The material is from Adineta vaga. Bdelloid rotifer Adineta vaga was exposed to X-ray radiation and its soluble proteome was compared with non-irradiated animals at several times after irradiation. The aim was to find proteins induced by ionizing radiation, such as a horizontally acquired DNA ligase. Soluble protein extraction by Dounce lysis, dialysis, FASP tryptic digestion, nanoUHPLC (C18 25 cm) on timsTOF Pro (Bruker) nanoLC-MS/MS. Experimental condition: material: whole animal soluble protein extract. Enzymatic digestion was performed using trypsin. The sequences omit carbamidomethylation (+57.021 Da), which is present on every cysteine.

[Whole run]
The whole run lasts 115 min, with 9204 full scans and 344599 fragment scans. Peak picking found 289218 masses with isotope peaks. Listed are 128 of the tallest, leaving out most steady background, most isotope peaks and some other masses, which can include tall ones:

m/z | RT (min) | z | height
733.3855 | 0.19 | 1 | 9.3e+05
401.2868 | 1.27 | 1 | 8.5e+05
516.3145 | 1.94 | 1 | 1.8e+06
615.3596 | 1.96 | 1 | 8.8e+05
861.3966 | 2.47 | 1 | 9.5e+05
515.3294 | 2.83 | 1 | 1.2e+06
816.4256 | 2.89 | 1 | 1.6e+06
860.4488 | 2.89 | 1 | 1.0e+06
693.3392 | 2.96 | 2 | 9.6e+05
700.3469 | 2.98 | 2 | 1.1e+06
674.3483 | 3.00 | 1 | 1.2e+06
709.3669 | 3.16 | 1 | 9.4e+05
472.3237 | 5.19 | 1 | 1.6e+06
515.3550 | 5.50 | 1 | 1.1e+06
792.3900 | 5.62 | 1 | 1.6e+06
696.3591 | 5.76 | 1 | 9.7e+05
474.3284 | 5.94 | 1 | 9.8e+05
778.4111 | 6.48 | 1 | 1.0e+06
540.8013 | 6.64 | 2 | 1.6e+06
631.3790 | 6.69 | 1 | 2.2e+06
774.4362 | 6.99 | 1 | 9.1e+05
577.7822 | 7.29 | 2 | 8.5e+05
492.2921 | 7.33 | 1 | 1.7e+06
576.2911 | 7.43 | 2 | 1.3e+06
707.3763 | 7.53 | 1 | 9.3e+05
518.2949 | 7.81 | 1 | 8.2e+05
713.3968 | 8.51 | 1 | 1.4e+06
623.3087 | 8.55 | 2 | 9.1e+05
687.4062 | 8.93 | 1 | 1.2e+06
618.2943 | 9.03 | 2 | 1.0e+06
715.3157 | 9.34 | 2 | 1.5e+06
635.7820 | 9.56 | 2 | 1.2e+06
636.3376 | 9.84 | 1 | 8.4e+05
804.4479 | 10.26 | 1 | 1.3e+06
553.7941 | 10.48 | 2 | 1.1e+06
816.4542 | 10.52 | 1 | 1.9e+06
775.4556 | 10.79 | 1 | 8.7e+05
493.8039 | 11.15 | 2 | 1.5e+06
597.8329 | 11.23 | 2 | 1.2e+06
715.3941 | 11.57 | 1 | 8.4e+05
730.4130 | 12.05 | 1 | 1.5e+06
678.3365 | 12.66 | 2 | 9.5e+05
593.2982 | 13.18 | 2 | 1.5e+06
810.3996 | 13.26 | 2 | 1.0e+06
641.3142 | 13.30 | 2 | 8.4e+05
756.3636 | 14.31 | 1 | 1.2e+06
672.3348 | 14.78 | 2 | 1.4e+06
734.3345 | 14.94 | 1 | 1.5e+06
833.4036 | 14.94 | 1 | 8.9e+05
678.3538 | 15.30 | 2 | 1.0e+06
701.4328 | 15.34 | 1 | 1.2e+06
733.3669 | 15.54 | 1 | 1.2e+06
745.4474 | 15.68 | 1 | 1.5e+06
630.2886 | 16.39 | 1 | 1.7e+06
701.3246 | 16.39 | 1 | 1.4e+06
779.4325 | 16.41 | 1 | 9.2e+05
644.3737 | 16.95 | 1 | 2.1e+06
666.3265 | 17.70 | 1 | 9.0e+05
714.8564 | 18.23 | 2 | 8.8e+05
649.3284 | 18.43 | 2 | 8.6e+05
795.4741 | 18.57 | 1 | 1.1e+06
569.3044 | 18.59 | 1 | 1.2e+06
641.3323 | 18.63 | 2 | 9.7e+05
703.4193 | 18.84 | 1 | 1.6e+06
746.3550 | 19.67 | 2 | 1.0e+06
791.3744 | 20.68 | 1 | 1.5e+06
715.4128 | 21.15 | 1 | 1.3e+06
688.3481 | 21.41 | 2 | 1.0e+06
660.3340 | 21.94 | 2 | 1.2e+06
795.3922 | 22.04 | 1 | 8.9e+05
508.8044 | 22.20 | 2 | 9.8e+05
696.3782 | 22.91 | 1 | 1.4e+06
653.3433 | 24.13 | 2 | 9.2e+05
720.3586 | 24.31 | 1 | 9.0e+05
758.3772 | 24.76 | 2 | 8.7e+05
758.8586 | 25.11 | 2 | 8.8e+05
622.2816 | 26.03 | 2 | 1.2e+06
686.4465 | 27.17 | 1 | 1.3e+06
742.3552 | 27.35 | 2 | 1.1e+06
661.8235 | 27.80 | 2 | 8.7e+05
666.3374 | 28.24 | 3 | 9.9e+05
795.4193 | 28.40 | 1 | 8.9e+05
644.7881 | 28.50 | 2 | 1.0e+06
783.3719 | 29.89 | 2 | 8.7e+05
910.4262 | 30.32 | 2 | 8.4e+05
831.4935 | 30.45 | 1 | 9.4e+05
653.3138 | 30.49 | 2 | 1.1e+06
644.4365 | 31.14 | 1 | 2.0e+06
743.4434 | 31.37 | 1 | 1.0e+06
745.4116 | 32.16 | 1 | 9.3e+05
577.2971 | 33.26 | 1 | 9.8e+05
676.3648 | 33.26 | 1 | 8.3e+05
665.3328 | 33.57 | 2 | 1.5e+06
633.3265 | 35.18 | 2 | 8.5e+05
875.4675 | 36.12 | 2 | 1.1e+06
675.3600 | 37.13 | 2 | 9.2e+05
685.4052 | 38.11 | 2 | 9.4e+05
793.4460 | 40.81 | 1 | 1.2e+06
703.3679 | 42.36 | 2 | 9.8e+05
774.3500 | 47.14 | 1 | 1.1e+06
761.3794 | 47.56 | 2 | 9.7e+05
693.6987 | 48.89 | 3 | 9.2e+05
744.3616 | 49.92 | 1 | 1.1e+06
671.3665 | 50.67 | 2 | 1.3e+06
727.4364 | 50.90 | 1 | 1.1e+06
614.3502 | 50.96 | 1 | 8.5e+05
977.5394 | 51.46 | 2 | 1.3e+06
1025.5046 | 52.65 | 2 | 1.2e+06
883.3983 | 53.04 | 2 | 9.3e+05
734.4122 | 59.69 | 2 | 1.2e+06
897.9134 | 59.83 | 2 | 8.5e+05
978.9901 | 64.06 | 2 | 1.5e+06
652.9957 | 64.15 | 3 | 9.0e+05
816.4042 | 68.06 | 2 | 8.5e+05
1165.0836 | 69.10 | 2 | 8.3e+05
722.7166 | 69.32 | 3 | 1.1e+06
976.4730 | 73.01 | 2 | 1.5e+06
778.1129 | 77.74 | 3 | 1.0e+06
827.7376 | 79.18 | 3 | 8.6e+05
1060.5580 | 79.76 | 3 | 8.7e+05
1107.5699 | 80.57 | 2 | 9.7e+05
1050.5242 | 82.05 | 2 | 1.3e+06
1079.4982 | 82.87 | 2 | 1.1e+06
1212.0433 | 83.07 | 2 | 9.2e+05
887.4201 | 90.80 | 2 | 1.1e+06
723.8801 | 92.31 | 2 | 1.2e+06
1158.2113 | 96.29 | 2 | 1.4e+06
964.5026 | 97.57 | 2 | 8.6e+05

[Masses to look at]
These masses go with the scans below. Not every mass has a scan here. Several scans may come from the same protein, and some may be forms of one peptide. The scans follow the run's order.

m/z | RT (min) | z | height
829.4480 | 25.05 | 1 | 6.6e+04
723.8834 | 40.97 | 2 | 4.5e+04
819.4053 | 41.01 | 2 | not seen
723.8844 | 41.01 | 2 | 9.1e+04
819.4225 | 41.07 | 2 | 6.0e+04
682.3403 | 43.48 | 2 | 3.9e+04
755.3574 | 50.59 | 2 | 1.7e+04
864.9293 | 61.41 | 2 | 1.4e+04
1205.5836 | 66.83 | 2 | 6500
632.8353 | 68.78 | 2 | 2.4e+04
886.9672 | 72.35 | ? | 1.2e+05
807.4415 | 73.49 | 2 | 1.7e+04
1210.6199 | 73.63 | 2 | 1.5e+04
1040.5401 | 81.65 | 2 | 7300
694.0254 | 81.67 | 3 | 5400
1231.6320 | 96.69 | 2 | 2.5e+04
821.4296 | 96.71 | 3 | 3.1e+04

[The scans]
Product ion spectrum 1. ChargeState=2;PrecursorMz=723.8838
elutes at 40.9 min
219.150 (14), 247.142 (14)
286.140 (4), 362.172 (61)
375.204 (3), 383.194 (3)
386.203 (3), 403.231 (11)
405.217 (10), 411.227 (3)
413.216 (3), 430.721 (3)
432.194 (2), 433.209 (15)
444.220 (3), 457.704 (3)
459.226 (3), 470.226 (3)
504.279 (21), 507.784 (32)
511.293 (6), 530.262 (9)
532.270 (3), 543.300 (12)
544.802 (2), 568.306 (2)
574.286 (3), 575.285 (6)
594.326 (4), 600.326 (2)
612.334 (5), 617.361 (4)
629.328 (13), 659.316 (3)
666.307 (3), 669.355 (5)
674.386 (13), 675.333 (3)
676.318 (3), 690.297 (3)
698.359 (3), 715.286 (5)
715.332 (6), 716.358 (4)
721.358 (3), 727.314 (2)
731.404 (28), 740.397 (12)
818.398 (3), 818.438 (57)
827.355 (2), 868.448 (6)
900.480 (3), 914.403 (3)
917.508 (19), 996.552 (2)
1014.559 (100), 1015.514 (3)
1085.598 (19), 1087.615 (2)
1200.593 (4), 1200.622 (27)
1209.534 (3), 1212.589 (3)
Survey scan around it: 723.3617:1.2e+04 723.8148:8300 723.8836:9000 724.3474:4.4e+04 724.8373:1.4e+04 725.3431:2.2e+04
Top hit: FVDAPVSGGITGAQK (99%)
Annotated peaks:
a(2)	219.150
b(2)	247.142
int VDA	286.140
b(3)	362.172
int VDAP	383.194
y(4)-NH3	386.203
y(4)	403.231
b(4)	433.209
y(5)	504.279
y(11)^2	507.784
b(5)	530.262
y(12)^2	543.300
y(6)	617.361
b(6)	629.328
y(7)	674.386
b(7)-H2O	698.359
b(7)	716.358
y(8)	731.404
y(9)	818.438
y(10)-NH3	900.480
y(10)	917.508
y(11)-H2O	996.552
y(11)	1014.559
y(12)	1085.598
y(13)	1200.622

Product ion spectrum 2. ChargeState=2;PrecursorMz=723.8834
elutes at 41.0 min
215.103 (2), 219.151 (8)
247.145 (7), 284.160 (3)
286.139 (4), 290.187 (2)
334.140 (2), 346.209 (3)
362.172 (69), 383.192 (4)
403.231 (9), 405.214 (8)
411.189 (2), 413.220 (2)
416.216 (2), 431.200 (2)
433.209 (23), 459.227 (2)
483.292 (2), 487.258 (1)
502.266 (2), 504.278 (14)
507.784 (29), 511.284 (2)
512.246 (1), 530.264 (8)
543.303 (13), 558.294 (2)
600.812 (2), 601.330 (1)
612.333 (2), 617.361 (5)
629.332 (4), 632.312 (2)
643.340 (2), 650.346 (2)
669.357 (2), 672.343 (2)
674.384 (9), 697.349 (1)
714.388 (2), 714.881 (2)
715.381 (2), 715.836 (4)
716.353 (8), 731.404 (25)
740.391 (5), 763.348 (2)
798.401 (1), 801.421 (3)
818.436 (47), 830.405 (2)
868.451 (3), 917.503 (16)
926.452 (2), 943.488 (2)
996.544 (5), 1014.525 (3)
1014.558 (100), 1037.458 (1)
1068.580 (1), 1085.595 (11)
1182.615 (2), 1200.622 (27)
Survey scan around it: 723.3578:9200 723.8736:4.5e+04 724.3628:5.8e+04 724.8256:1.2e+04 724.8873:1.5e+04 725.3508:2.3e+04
The same precursor as scan 1 and at about the same time. Recurring here: scan 1's y(8), y(9), y(10), y(11), y(11)^2, y(12), y(12)^2 and y(13).
Top hit: FVDAPVSGGITGAQK (99%)
Annotated peaks:
int VD	215.103
a(2)	219.151
b(2)	247.145
int PVS	284.160
int VDA	286.139
y(3)	346.209
b(3)	362.172
int VDAP	383.192
y(4)	403.231
a(4)	405.214
b(4)	433.209
y(5)-NH3	487.258
a(5)	502.266
y(5)	504.278
y(11)^2	507.784
int PVSGGI	511.284
b(5)-H2O	512.246
b(5)	530.264
y(12)^2	543.303
y(13)^2	600.812
a(6)	601.330
y(6)	617.361
b(6)	629.332
y(14)^2	650.346
y(7)	674.384
precursor-H2O^2	714.881
precursor-H2O^2 M+1	715.381
b(7)	716.353
y(8)	731.404
y(9)	818.436
b(9)	830.405
y(10)	917.503
b(10)	943.488
y(11)-H2O	996.544
y(11)	1014.558
y(12)-NH3	1068.580
y(12)	1085.595
y(13)-H2O	1182.615
y(13)	1200.622

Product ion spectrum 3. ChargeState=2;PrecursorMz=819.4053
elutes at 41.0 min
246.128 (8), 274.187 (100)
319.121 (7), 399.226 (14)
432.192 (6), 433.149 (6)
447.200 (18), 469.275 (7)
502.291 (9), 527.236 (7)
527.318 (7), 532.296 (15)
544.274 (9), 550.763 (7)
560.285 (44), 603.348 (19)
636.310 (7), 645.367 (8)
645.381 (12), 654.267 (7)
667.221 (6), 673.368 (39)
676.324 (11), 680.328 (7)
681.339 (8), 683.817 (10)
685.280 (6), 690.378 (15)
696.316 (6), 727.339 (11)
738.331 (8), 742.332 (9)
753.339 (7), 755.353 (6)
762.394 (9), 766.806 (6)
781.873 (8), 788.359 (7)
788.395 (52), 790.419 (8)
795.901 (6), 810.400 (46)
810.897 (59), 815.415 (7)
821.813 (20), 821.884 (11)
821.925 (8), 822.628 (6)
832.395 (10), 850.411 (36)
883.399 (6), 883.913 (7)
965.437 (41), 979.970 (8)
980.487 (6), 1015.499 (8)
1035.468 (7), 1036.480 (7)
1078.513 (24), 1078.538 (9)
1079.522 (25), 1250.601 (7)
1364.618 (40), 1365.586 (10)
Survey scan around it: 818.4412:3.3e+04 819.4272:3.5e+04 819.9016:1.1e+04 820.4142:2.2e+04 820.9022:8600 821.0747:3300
Top hit: KGTCIIDCSTIDVR (99%)
Annotated peaks:
y(2)	274.187
int GTCI	432.192
b(4)	447.200
y(4)	502.291
b(5)	560.285
y(5)	603.348
b(6)	673.368
y(11)^2	676.324
y(6)	690.378
y(13)^2	755.353
b(7)	788.395
precursor-H2O^2	810.400
precursor-NH3^2	810.897
y(7)-H2O	832.395
y(7)	850.411
y(8)	965.437
b(9)	1035.468
b(9) M+1	1036.480
y(9)	1078.513
y(9) M+1	1079.522
b(12)	1364.618

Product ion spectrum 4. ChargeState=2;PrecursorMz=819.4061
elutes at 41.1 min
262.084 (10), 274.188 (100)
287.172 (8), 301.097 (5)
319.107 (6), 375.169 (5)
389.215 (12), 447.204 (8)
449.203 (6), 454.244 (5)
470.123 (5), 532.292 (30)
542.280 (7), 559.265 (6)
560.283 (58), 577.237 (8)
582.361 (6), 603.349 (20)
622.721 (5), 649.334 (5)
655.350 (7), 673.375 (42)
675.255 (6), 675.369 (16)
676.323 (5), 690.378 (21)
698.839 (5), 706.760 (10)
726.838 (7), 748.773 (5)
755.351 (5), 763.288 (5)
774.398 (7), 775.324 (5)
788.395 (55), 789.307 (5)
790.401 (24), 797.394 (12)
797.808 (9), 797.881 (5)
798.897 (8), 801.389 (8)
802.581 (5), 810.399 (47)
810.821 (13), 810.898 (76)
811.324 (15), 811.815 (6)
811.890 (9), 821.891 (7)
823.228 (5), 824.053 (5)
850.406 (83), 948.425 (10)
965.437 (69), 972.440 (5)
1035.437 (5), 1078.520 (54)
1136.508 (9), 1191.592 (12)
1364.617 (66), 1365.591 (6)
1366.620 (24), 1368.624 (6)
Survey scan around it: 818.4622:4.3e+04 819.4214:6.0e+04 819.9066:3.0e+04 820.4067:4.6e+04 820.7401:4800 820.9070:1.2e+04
Same precursor as scan 3 and at about the same time. Recurring here: that scan's y(2), y(5), y(6), y(7), y(8), y(9), y(11)^2 and y(13)^2.
Top hit: KGTCIIDCSTIDVR (99%)
Annotated peaks:
int TC	262.084
y(2)	274.188
b(3)	287.172
int GTC-H2O	301.097
int GTC	319.107
int TCI	375.169
y(3)	389.215
b(4)	447.204
a(5)	532.292
b(5)-H2O	542.280
b(5)	560.283
y(5)	603.349
b(6)-H2O	655.350
b(6)	673.375
y(11)^2	676.323
y(6)	690.378
y(12)^2	726.838
y(13)^2	755.351
b(7)	788.395
precursor-H2O^2	810.399
precursor-NH3^2	810.898
y(7)	850.406
b(8)	948.425
y(8)	965.437
y(9)	1078.520
b(10)	1136.508
y(10)	1191.592
b(12)	1364.617

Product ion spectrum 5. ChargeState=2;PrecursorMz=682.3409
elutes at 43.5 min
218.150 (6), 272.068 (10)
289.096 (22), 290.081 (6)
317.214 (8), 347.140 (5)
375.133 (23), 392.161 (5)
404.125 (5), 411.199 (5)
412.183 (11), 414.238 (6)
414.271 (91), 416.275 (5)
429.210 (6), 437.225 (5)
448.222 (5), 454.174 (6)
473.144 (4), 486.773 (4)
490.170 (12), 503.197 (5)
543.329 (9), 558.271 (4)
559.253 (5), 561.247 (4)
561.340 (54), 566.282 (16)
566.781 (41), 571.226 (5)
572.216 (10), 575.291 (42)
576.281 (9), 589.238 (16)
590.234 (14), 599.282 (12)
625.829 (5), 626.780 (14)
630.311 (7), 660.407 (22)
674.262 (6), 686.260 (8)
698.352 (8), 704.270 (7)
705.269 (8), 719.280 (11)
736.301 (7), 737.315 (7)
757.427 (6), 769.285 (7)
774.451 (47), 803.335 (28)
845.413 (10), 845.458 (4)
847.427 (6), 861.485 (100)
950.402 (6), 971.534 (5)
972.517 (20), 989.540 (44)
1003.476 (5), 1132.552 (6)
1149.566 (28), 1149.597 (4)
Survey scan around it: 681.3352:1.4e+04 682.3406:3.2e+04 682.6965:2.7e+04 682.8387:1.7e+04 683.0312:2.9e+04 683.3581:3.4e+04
Top hit: DVCQSNVFPVAK (99%)
Annotated peaks:
y(2)	218.150
int CQ	289.096
y(3)	317.214
a(3)	347.140
b(3)	375.133
y(4)	414.271
int QSNV	429.210
int SNVF	448.222
int CQSN	490.170
b(4)	503.197
y(5)	561.340
y(10)-H2O^2	566.282
y(10)-NH3^2	566.781
b(5)-H2O	572.216
y(10)^2	575.291
y(6)	660.407
b(6)-H2O	686.260
b(6)	704.270
y(7)-NH3	757.427
y(7)	774.451
b(7)	803.335
y(8)	861.485
b(8)	950.402
y(9)-H2O	971.534
y(9)-NH3	972.517
y(9)	989.540
y(10)-NH3	1132.552
y(10)	1149.566
Likely interfering peptide: ECNLFVYSSSR, 2+, precursor 681.31. Ions: b(2) 290.081, b(3) 404.125, y(5) 599.282, y(6) 698.352, y(7) 845.413

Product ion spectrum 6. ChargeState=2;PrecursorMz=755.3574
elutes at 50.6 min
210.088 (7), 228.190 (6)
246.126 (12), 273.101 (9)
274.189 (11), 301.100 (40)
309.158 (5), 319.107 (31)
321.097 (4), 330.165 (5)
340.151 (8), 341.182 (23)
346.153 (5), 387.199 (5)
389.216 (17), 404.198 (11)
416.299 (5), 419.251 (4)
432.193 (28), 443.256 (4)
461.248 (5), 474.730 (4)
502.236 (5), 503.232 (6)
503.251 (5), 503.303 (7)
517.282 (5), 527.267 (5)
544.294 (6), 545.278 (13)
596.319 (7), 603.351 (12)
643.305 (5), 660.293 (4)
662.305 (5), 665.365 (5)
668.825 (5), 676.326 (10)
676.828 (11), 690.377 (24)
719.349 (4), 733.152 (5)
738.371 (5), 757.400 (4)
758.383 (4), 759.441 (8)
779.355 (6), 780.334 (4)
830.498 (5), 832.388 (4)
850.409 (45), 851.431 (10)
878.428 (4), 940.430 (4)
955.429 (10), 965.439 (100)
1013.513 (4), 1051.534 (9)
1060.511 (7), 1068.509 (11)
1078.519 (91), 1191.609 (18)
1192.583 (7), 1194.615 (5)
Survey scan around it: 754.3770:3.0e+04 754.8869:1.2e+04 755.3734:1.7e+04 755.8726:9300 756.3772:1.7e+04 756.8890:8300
Relative to scan 3, this peptide measures about 128.10 Da lighter. Shared peaks include scan 3's y(2), y(5), y(6), y(7), y(8), y(9) and y(11)^2. Shifted by that mass: scan 3's b(4) to 319.107 (b(3) here), b(5) to 432.193 (b(4) here), b(6) to 545.278 (b(5) here), b(7) to 660.293 (b(6) here).
Top hit: GTCIIDCSTIDVR (99%)
Annotated peaks:
y(2)	274.189
b(3)-H2O	301.100
b(3)	319.107
int TID	330.165
y(3)	389.216
a(4)	404.198
b(4)	432.193
int CIID	502.236
a(5)	517.282
b(5)-H2O	527.267
b(5)	545.278
y(5)	603.351
b(6)	660.293
y(11)^2	676.326
y(11)^2 M+1	676.828
y(6)	690.377
y(7)-H2O	832.388
y(7)	850.409
y(8)	965.439
y(9)-H2O	1060.511
y(9)	1078.519
y(10)	1191.609

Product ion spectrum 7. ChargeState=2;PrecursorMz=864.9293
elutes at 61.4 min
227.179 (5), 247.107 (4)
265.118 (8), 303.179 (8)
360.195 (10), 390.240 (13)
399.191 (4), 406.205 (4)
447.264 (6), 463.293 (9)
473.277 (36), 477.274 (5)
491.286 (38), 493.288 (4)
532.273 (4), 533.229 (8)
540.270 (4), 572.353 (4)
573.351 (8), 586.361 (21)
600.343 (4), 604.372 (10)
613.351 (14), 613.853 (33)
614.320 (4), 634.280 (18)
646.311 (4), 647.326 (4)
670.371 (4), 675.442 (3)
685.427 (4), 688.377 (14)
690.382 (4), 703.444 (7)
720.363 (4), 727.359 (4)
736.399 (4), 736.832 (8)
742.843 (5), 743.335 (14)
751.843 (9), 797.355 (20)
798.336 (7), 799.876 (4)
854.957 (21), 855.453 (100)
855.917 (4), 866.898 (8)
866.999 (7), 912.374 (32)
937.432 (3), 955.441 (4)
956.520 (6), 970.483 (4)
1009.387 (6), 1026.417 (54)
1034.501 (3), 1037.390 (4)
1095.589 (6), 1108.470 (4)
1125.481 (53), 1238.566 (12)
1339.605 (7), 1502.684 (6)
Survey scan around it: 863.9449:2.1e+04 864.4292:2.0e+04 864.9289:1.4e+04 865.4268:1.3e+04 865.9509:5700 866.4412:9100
Top hit: LIYTVVNEYTDDQR (99%)
Annotated peaks:
b(2)	227.179
y(2)	303.179
b(3)	390.240
a(4)	463.293
b(4)-H2O	473.277
int IYTV	477.274
b(4)	491.286
y(4)	533.229
b(5)-H2O	572.353
y(5)	634.280
y(12)-H2O^2	742.843
y(12)-NH3^2	743.335
y(12)^2	751.843
y(6)	797.355
y(13)-NH3^2	799.876
precursor-H2O^2	855.917
b(9)	1095.589
y(10)	1238.566
y(11)	1339.605
y(12)	1502.684

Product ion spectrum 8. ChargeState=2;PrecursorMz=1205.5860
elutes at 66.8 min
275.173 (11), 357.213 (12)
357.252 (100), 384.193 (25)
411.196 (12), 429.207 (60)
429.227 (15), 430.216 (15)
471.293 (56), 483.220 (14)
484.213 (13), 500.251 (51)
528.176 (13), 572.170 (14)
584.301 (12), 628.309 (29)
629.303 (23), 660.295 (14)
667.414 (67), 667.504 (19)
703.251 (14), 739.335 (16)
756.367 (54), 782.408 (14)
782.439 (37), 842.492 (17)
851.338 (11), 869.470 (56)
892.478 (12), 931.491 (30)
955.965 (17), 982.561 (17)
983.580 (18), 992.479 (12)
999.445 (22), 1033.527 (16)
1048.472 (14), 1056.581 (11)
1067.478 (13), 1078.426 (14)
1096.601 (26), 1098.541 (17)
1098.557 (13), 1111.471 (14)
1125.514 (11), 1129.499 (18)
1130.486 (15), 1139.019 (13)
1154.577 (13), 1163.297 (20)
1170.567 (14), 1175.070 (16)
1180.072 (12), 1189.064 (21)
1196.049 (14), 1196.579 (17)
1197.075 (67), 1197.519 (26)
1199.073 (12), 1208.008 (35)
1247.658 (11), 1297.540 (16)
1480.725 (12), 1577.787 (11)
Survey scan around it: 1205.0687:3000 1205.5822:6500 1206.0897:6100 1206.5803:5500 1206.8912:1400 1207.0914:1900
Top hit: NTNVAQQNEEWNLSDPVNPLK (99%)
Annotated peaks:
y(3)	357.252
b(4)-H2O	411.196
b(4)	429.207
y(4)	471.293
b(5)-NH3	483.220
b(5)	500.251
b(6)	628.309
y(6)	667.414
b(7)-NH3	739.335
b(7)	756.367
y(7)	782.439
y(8)	869.470
y(16)^2	955.965
y(9)	982.561
b(9)	999.445
y(10)	1096.601
b(10)-NH3	1111.471
precursor-H2O^2	1196.579
precursor-NH3^2	1197.075
b(11)-NH3	1297.540

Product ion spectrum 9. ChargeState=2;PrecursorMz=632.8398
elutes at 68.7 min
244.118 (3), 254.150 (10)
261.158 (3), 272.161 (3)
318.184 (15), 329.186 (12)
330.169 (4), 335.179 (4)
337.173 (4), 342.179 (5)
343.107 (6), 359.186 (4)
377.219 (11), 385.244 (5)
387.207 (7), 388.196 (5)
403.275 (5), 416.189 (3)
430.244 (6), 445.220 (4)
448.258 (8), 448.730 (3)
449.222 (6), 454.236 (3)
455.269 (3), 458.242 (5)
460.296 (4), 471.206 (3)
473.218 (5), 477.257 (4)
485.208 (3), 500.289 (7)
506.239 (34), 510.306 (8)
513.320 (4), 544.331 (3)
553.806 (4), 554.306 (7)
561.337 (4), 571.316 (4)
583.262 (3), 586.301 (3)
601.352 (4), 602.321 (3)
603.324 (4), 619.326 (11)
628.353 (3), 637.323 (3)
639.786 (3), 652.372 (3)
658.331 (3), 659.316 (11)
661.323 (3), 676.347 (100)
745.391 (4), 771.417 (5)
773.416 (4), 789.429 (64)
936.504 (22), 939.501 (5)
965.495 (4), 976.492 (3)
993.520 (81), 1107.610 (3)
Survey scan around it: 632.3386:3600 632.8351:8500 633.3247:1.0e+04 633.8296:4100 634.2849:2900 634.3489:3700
Top hit: ASIGFLGLGNMGK (99%)
Annotated peaks:
b(3)-H2O	254.150
int FL	261.158
b(3)	272.161
int IGF	318.184
b(4)	329.186
y(7)-NH3^2	330.169
y(3)	335.179
int GLGN	342.179
y(4)	449.222
b(5)-H2O	458.242
y(5)	506.239
y(11)^2	553.806
b(6)-H2O	571.316
y(6)	619.326
b(7)-H2O	628.353
y(7)-NH3	659.316
y(7)	676.347
y(8)	789.429
y(9)	936.504
y(10)-NH3	976.492
y(10)	993.520

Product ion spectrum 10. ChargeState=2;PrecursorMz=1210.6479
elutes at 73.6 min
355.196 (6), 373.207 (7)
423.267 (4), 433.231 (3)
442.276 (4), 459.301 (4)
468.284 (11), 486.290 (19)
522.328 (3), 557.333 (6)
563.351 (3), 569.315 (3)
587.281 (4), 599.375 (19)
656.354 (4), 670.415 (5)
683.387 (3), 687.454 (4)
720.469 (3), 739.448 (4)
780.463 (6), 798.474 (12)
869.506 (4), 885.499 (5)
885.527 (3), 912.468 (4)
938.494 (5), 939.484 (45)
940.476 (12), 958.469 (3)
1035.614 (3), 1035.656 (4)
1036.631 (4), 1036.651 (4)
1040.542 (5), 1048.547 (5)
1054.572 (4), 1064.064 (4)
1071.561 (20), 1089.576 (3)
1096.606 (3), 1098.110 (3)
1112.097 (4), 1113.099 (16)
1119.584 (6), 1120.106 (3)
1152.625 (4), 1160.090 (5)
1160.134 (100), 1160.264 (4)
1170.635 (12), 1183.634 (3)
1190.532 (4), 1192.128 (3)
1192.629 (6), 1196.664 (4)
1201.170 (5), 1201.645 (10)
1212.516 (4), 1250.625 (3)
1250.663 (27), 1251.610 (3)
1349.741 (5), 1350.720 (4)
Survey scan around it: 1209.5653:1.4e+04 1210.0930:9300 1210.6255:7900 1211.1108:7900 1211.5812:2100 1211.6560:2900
Top hit: IASTIIAQSADVPTLPWSGS[Formyl]HLK (25%); IASTIIAQSADVPTLPWS[Formyl]GSHLK (10%); anything else (65%)
Annotated peaks (first sequence):
b(4)-H2O	355.196
b(4)	373.207
b(5)-H2O	468.284
b(5)	486.290
y(5)	569.315
b(6)	599.375
b(7)	670.415
b(8)-H2O	780.463
b(8)	798.474
b(9)	885.499
y(8)	939.484
b(11)	1071.561
b(12)-H2O	1152.625
b(12)	1170.635
precursor-H2O^2	1201.645
y(11)	1250.663
y(12)	1349.741
b(14)-H2O	1350.720

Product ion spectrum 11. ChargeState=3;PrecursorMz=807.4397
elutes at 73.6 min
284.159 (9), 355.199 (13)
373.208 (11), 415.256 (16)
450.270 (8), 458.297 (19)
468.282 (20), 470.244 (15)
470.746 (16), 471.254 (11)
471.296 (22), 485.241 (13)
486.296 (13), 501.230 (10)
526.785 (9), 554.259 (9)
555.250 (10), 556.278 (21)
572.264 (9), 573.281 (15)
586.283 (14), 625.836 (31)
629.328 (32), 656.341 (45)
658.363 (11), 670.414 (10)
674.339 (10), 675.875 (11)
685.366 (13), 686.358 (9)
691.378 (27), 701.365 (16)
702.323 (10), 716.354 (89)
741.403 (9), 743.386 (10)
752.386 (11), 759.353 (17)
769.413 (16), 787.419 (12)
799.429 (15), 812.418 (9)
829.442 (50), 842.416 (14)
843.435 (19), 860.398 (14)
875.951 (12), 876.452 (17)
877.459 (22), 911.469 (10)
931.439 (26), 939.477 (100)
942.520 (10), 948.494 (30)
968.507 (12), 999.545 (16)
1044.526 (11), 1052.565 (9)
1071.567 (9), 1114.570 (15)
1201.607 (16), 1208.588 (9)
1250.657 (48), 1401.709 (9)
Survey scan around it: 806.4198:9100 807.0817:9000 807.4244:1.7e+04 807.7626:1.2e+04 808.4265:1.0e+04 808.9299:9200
Top hit: IASTIIAQSADVPTLPWS[Formyl]GSHLK (15%); IASTIIAQSADVPTLPWSGS[Formyl]HLK (15%); anything else (70%)
Annotated peaks (first sequence):
b(4)-H2O	355.199
b(4)	373.208
int STII	415.256
b(5)-H2O	468.282
y(8)^2	470.244
y(8)^2 M+1	470.746
b(5)	486.296
y(9)^2	526.785
y(11)^2	625.836
y(6)	656.341
b(7)	670.414
y(7)	842.416
y(16)^2	875.951
y(16)^2 M+1	876.452
y(17)^2	911.469
y(8)	939.477
y(9)	1052.565
b(11)	1071.567
y(11)	1250.657

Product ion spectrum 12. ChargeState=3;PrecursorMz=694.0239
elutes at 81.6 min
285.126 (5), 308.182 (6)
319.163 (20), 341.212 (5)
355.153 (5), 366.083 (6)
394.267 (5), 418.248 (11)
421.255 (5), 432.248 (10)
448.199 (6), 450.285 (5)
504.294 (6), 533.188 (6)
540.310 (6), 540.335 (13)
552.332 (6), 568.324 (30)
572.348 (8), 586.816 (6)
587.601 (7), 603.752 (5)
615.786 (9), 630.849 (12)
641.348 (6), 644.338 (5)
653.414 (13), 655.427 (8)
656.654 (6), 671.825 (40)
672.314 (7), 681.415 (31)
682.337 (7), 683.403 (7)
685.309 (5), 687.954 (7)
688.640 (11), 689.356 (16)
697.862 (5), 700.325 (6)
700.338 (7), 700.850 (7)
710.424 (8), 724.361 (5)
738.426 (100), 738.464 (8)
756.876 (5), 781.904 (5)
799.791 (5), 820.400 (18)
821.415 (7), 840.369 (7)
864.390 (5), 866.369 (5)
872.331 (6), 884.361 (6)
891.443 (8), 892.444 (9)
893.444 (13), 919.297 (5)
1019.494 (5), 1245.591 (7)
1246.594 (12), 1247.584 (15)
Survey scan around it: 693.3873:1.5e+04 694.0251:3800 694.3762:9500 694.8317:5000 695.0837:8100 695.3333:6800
Top hit: HGIIFIGPPEQAMWALGDK (99%)
Annotated peaks:
y(3)	319.163
b(6)^2	341.212
b(8)^2	418.248
b(4)	421.255
y(4)	432.248
b(5)	568.324
b(11)-NH3^2	586.816
b(12)^2	630.849
a(6)	653.414
y(12)^2	671.825
b(6)	681.415
y(6)	689.356
y(13)^2	700.338
b(7)	738.426
y(14)^2	756.876
y(7)	820.400
y(15)-H2O^2	821.415
y(8)	891.443
y(8) M+1	892.444
y(9)	1019.494
y(11)	1245.591

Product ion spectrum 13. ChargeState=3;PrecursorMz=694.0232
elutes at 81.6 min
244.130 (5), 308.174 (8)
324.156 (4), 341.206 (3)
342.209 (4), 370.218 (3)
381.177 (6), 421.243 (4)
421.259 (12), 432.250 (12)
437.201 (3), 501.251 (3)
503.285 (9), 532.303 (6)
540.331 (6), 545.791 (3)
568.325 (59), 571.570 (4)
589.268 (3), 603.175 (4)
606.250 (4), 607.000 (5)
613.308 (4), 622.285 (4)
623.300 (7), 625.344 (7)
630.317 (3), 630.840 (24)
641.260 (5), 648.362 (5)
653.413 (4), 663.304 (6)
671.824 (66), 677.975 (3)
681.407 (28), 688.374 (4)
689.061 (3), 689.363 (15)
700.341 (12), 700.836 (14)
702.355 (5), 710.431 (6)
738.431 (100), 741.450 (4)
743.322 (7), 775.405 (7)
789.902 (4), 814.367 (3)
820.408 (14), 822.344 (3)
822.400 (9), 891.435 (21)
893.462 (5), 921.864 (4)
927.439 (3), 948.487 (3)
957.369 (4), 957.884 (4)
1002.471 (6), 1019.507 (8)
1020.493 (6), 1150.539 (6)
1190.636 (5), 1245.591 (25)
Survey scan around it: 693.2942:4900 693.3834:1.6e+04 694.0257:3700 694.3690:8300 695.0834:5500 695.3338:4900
Same precursor as scan 12 and at about the same time. The peaks in common include that scan's y(4), y(6), y(7), y(8), y(9), y(11), y(12)^2 and y(13)^2.
Top hit: HGIIFIGPPEQAMWALGDK (90%)
Annotated peaks:
y(2)-H2O	244.130
b(3)	308.174
int PPE	324.156
b(6)^2	341.206
int GPPE	381.177
b(4)	421.259
y(4)	432.250
y(9)-H2O^2	501.251
y(5)	503.285
a(5)	540.331
b(5)	568.325
y(11)^2	623.300
b(12)^2	630.840
a(6)	653.413
y(12)-NH3^2	663.304
y(12)^2	671.824
b(6)	681.407
y(6)	689.363
y(13)^2	700.341
a(7)	710.431
b(7)	738.431
int PEQAMW	743.322
y(7)	820.408
y(8)	891.435
y(9)-NH3	1002.471
y(9)	1019.507
y(11)	1245.591

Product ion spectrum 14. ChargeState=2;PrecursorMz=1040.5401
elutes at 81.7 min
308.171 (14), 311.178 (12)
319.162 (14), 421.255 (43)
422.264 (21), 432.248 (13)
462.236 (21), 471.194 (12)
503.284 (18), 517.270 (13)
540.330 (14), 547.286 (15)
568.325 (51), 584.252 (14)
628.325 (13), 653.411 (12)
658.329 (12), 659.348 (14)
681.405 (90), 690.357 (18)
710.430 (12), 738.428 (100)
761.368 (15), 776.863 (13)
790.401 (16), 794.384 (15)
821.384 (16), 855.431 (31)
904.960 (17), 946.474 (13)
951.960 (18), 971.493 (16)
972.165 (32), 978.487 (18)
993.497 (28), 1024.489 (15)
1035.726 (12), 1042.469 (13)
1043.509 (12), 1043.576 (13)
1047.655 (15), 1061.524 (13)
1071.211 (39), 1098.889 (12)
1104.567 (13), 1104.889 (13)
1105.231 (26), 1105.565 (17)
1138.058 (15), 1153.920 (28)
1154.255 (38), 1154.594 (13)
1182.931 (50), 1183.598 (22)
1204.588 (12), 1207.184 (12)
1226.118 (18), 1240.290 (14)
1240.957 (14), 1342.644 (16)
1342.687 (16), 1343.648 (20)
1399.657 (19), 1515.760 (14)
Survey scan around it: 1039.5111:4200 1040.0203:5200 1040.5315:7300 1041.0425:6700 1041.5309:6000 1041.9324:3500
Same neutral mass as scan 12, in a different charge state and at about the same time. The peaks in common include that scan's b(4), b(5), b(6), b(7), y(3) and y(4).
Top hit: HGIIFIGPPEQAMWALGDK (90%)
Annotated peaks:
b(3)	308.171
y(3)	319.162
b(4)	421.255
y(4)	432.248
y(5)	503.284
a(5)	540.330
b(5)	568.325
a(6)	653.411
b(6)	681.405
a(7)	710.430
b(7)	738.428
b(10)-H2O	1043.576
y(12)	1342.644
y(12) M+1	1343.648
y(13)	1399.657

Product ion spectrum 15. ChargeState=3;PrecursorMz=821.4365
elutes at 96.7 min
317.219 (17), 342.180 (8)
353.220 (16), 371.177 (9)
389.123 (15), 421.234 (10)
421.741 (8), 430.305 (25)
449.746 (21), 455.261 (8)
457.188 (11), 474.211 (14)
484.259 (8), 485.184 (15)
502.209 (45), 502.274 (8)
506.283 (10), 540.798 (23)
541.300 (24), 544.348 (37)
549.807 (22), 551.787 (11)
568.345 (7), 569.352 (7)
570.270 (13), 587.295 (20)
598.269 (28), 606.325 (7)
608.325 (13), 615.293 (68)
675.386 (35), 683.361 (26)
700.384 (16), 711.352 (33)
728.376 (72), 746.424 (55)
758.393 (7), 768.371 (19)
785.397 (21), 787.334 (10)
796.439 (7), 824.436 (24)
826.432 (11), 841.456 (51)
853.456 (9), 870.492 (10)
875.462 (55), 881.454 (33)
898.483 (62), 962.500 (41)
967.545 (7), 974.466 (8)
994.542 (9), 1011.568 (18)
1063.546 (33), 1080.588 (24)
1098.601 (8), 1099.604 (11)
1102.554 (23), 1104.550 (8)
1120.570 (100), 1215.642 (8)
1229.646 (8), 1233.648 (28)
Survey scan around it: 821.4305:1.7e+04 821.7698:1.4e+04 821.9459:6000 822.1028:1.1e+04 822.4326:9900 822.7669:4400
Top hit: ICNNLLLGISMIGTSEAMNLGIK (99%)
Annotated peaks:
y(3)	317.219
int NNL	342.180
int CNN	389.123
y(4)	430.305
int NNLL	455.261
a(4)	474.211
b(4)-NH3	485.184
b(4)	502.209
y(5)	544.348
y(11)-H2O^2	551.787
a(5)	587.295
b(5)-NH3	598.269
y(12)-H2O^2	608.325
b(5)	615.293
y(6)	675.386
a(6)	700.384
b(6)-NH3	711.352
b(6)	728.376
y(7)	746.424
b(7)-NH3	824.436
b(7)	841.456
a(8)	870.492
y(8)	875.462
b(8)-NH3	881.454
b(8)	898.483
y(9)	962.500
b(9)-NH3	994.542
b(9)	1011.568
y(10)	1063.546
b(10)-H2O	1080.588
b(10)	1098.601
y(11)-H2O	1102.554
y(11)	1120.570
y(12)-H2O	1215.642
b(11)	1229.646
y(12)	1233.648

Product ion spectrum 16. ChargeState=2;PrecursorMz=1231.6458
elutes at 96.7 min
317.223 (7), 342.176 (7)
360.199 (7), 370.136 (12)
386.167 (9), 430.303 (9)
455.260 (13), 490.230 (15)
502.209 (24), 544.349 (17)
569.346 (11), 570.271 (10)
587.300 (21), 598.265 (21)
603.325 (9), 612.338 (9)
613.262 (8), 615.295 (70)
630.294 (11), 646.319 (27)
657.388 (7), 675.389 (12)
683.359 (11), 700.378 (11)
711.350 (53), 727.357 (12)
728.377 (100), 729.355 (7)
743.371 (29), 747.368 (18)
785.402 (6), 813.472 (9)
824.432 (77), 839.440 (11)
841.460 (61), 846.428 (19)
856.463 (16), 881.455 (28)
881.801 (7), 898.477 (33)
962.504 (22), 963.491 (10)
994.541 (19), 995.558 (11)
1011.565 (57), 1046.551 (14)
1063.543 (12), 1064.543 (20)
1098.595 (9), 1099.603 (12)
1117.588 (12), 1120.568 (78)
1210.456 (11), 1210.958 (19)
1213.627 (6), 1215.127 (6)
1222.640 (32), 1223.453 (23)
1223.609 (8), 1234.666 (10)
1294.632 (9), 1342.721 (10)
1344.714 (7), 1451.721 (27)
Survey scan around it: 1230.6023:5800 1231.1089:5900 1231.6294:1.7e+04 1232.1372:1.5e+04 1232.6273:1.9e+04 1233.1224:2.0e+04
Same neutral mass as scan 15, in a different charge state and at about the same time. Shared peaks include that scan's b(10), y(3), y(4), y(5), y(6), y(9), y(10) and y(11).
Top hit: ICNNLLLGISMIGTSEAMNLGIK (98%)
Annotated peaks:
y(3)	317.223
int NNL	342.176
y(4)	430.303
int NNLL	455.260
b(4)	502.209
y(5)	544.349
a(5)	587.300
b(5)-NH3	598.265
b(5)	615.295
y(6)	675.389
a(6)	700.378
b(6)-NH3	711.350
b(6)	728.377
b(7)-NH3	824.432
b(7)	841.460
b(8)-NH3	881.455
b(8)	898.477
y(9)	962.504
b(9)-NH3	994.541
b(9)	1011.565
y(10)	1063.543
b(10)	1098.595
y(11)	1120.568
precursor-H2O^2	1222.640
b(12)	1342.721
y(14)	1451.721
Likely interfering peptide: QAADMILLDDNFASIVTGVEEGR, 2+, precursor 1232.61. Ions: b(4) 386.167, y(4) 490.230, b(6) 630.294, y(6) 646.319, b(7) 743.371, y(7) 747.368, y(8) 846.428, b(8) 856.463, y(10) 1046.551, y(11) 1117.588

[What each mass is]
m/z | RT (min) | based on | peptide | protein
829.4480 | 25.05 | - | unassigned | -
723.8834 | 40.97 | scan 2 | FVDAPVSGGITGAQK | 3-hydroxyisobutyrate dehydrogenase (A0A813MMW2)
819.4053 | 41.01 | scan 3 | KGTCIIDCSTIDVR | 3-hydroxyisobutyrate dehydrogenase (A0A813MMW2)
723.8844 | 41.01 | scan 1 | FVDAPVSGGITGAQK | 3-hydroxyisobutyrate dehydrogenase (A0A813MMW2)
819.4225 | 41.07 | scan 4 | KGTCIIDCSTIDVR | 3-hydroxyisobutyrate dehydrogenase (A0A813MMW2)
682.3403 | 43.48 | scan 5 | DVCQSNVFPVAK | 3-hydroxyisobutyrate dehydrogenase (A0A813MMW2)
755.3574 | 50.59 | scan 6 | GTCIIDCSTIDVR | 3-hydroxyisobutyrate dehydrogenase (A0A813MMW2)
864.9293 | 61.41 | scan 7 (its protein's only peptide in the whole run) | LIYTVVNEYTDDQR | Virilizer N-terminal domain-containing protein (A0A815FTP0) (rests on one peptide)
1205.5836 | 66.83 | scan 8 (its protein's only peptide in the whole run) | NTNVAQQNEEWNLSDPVNPLK | C2H2-type domain-containing protein (A0A814YTX8) (rests on one peptide)
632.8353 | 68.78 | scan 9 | ASIGFLGLGNMGK | 3-hydroxyisobutyrate dehydrogenase (A0A813MMW2)
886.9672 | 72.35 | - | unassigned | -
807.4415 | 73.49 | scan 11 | IASTIIAQSADVPTLPWS[Formyl]GSHLK (only a guess) | Acetyl-CoA carboxylase (A0A813PB11), if the peptide is right
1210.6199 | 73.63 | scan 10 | IASTIIAQSADVPTLPWSGS[Formyl]HLK (only a guess) | Acetyl-CoA carboxylase (A0A813PB11), if the peptide is right
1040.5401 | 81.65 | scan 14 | HGIIFIGPPEQAMWALGDK | Acetyl-CoA carboxylase (A0A813PB11)
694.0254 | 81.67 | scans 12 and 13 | HGIIFIGPPEQAMWALGDK | Acetyl-CoA carboxylase (A0A813PB11)
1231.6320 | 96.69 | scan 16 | ICNNLLLGISMIGTSEAMNLGIK | 3-hydroxyisobutyrate dehydrogenase (A0A813MMW2)
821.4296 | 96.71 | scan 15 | ICNNLLLGISMIGTSEAMNLGIK | 3-hydroxyisobutyrate dehydrogenase (A0A813MMW2)

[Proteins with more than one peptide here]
- Scans 1, 2, 3, 4, 5, 6, 9, 15 and 16: 6 peptides of 3-hydroxyisobutyrate dehydrogenase (EDS130_LOCUS619, A0A813MMW2, Adineta ricciae). These scans cover residues 10-22, 82-107, 123-137 and 179-201 of its 320 residues.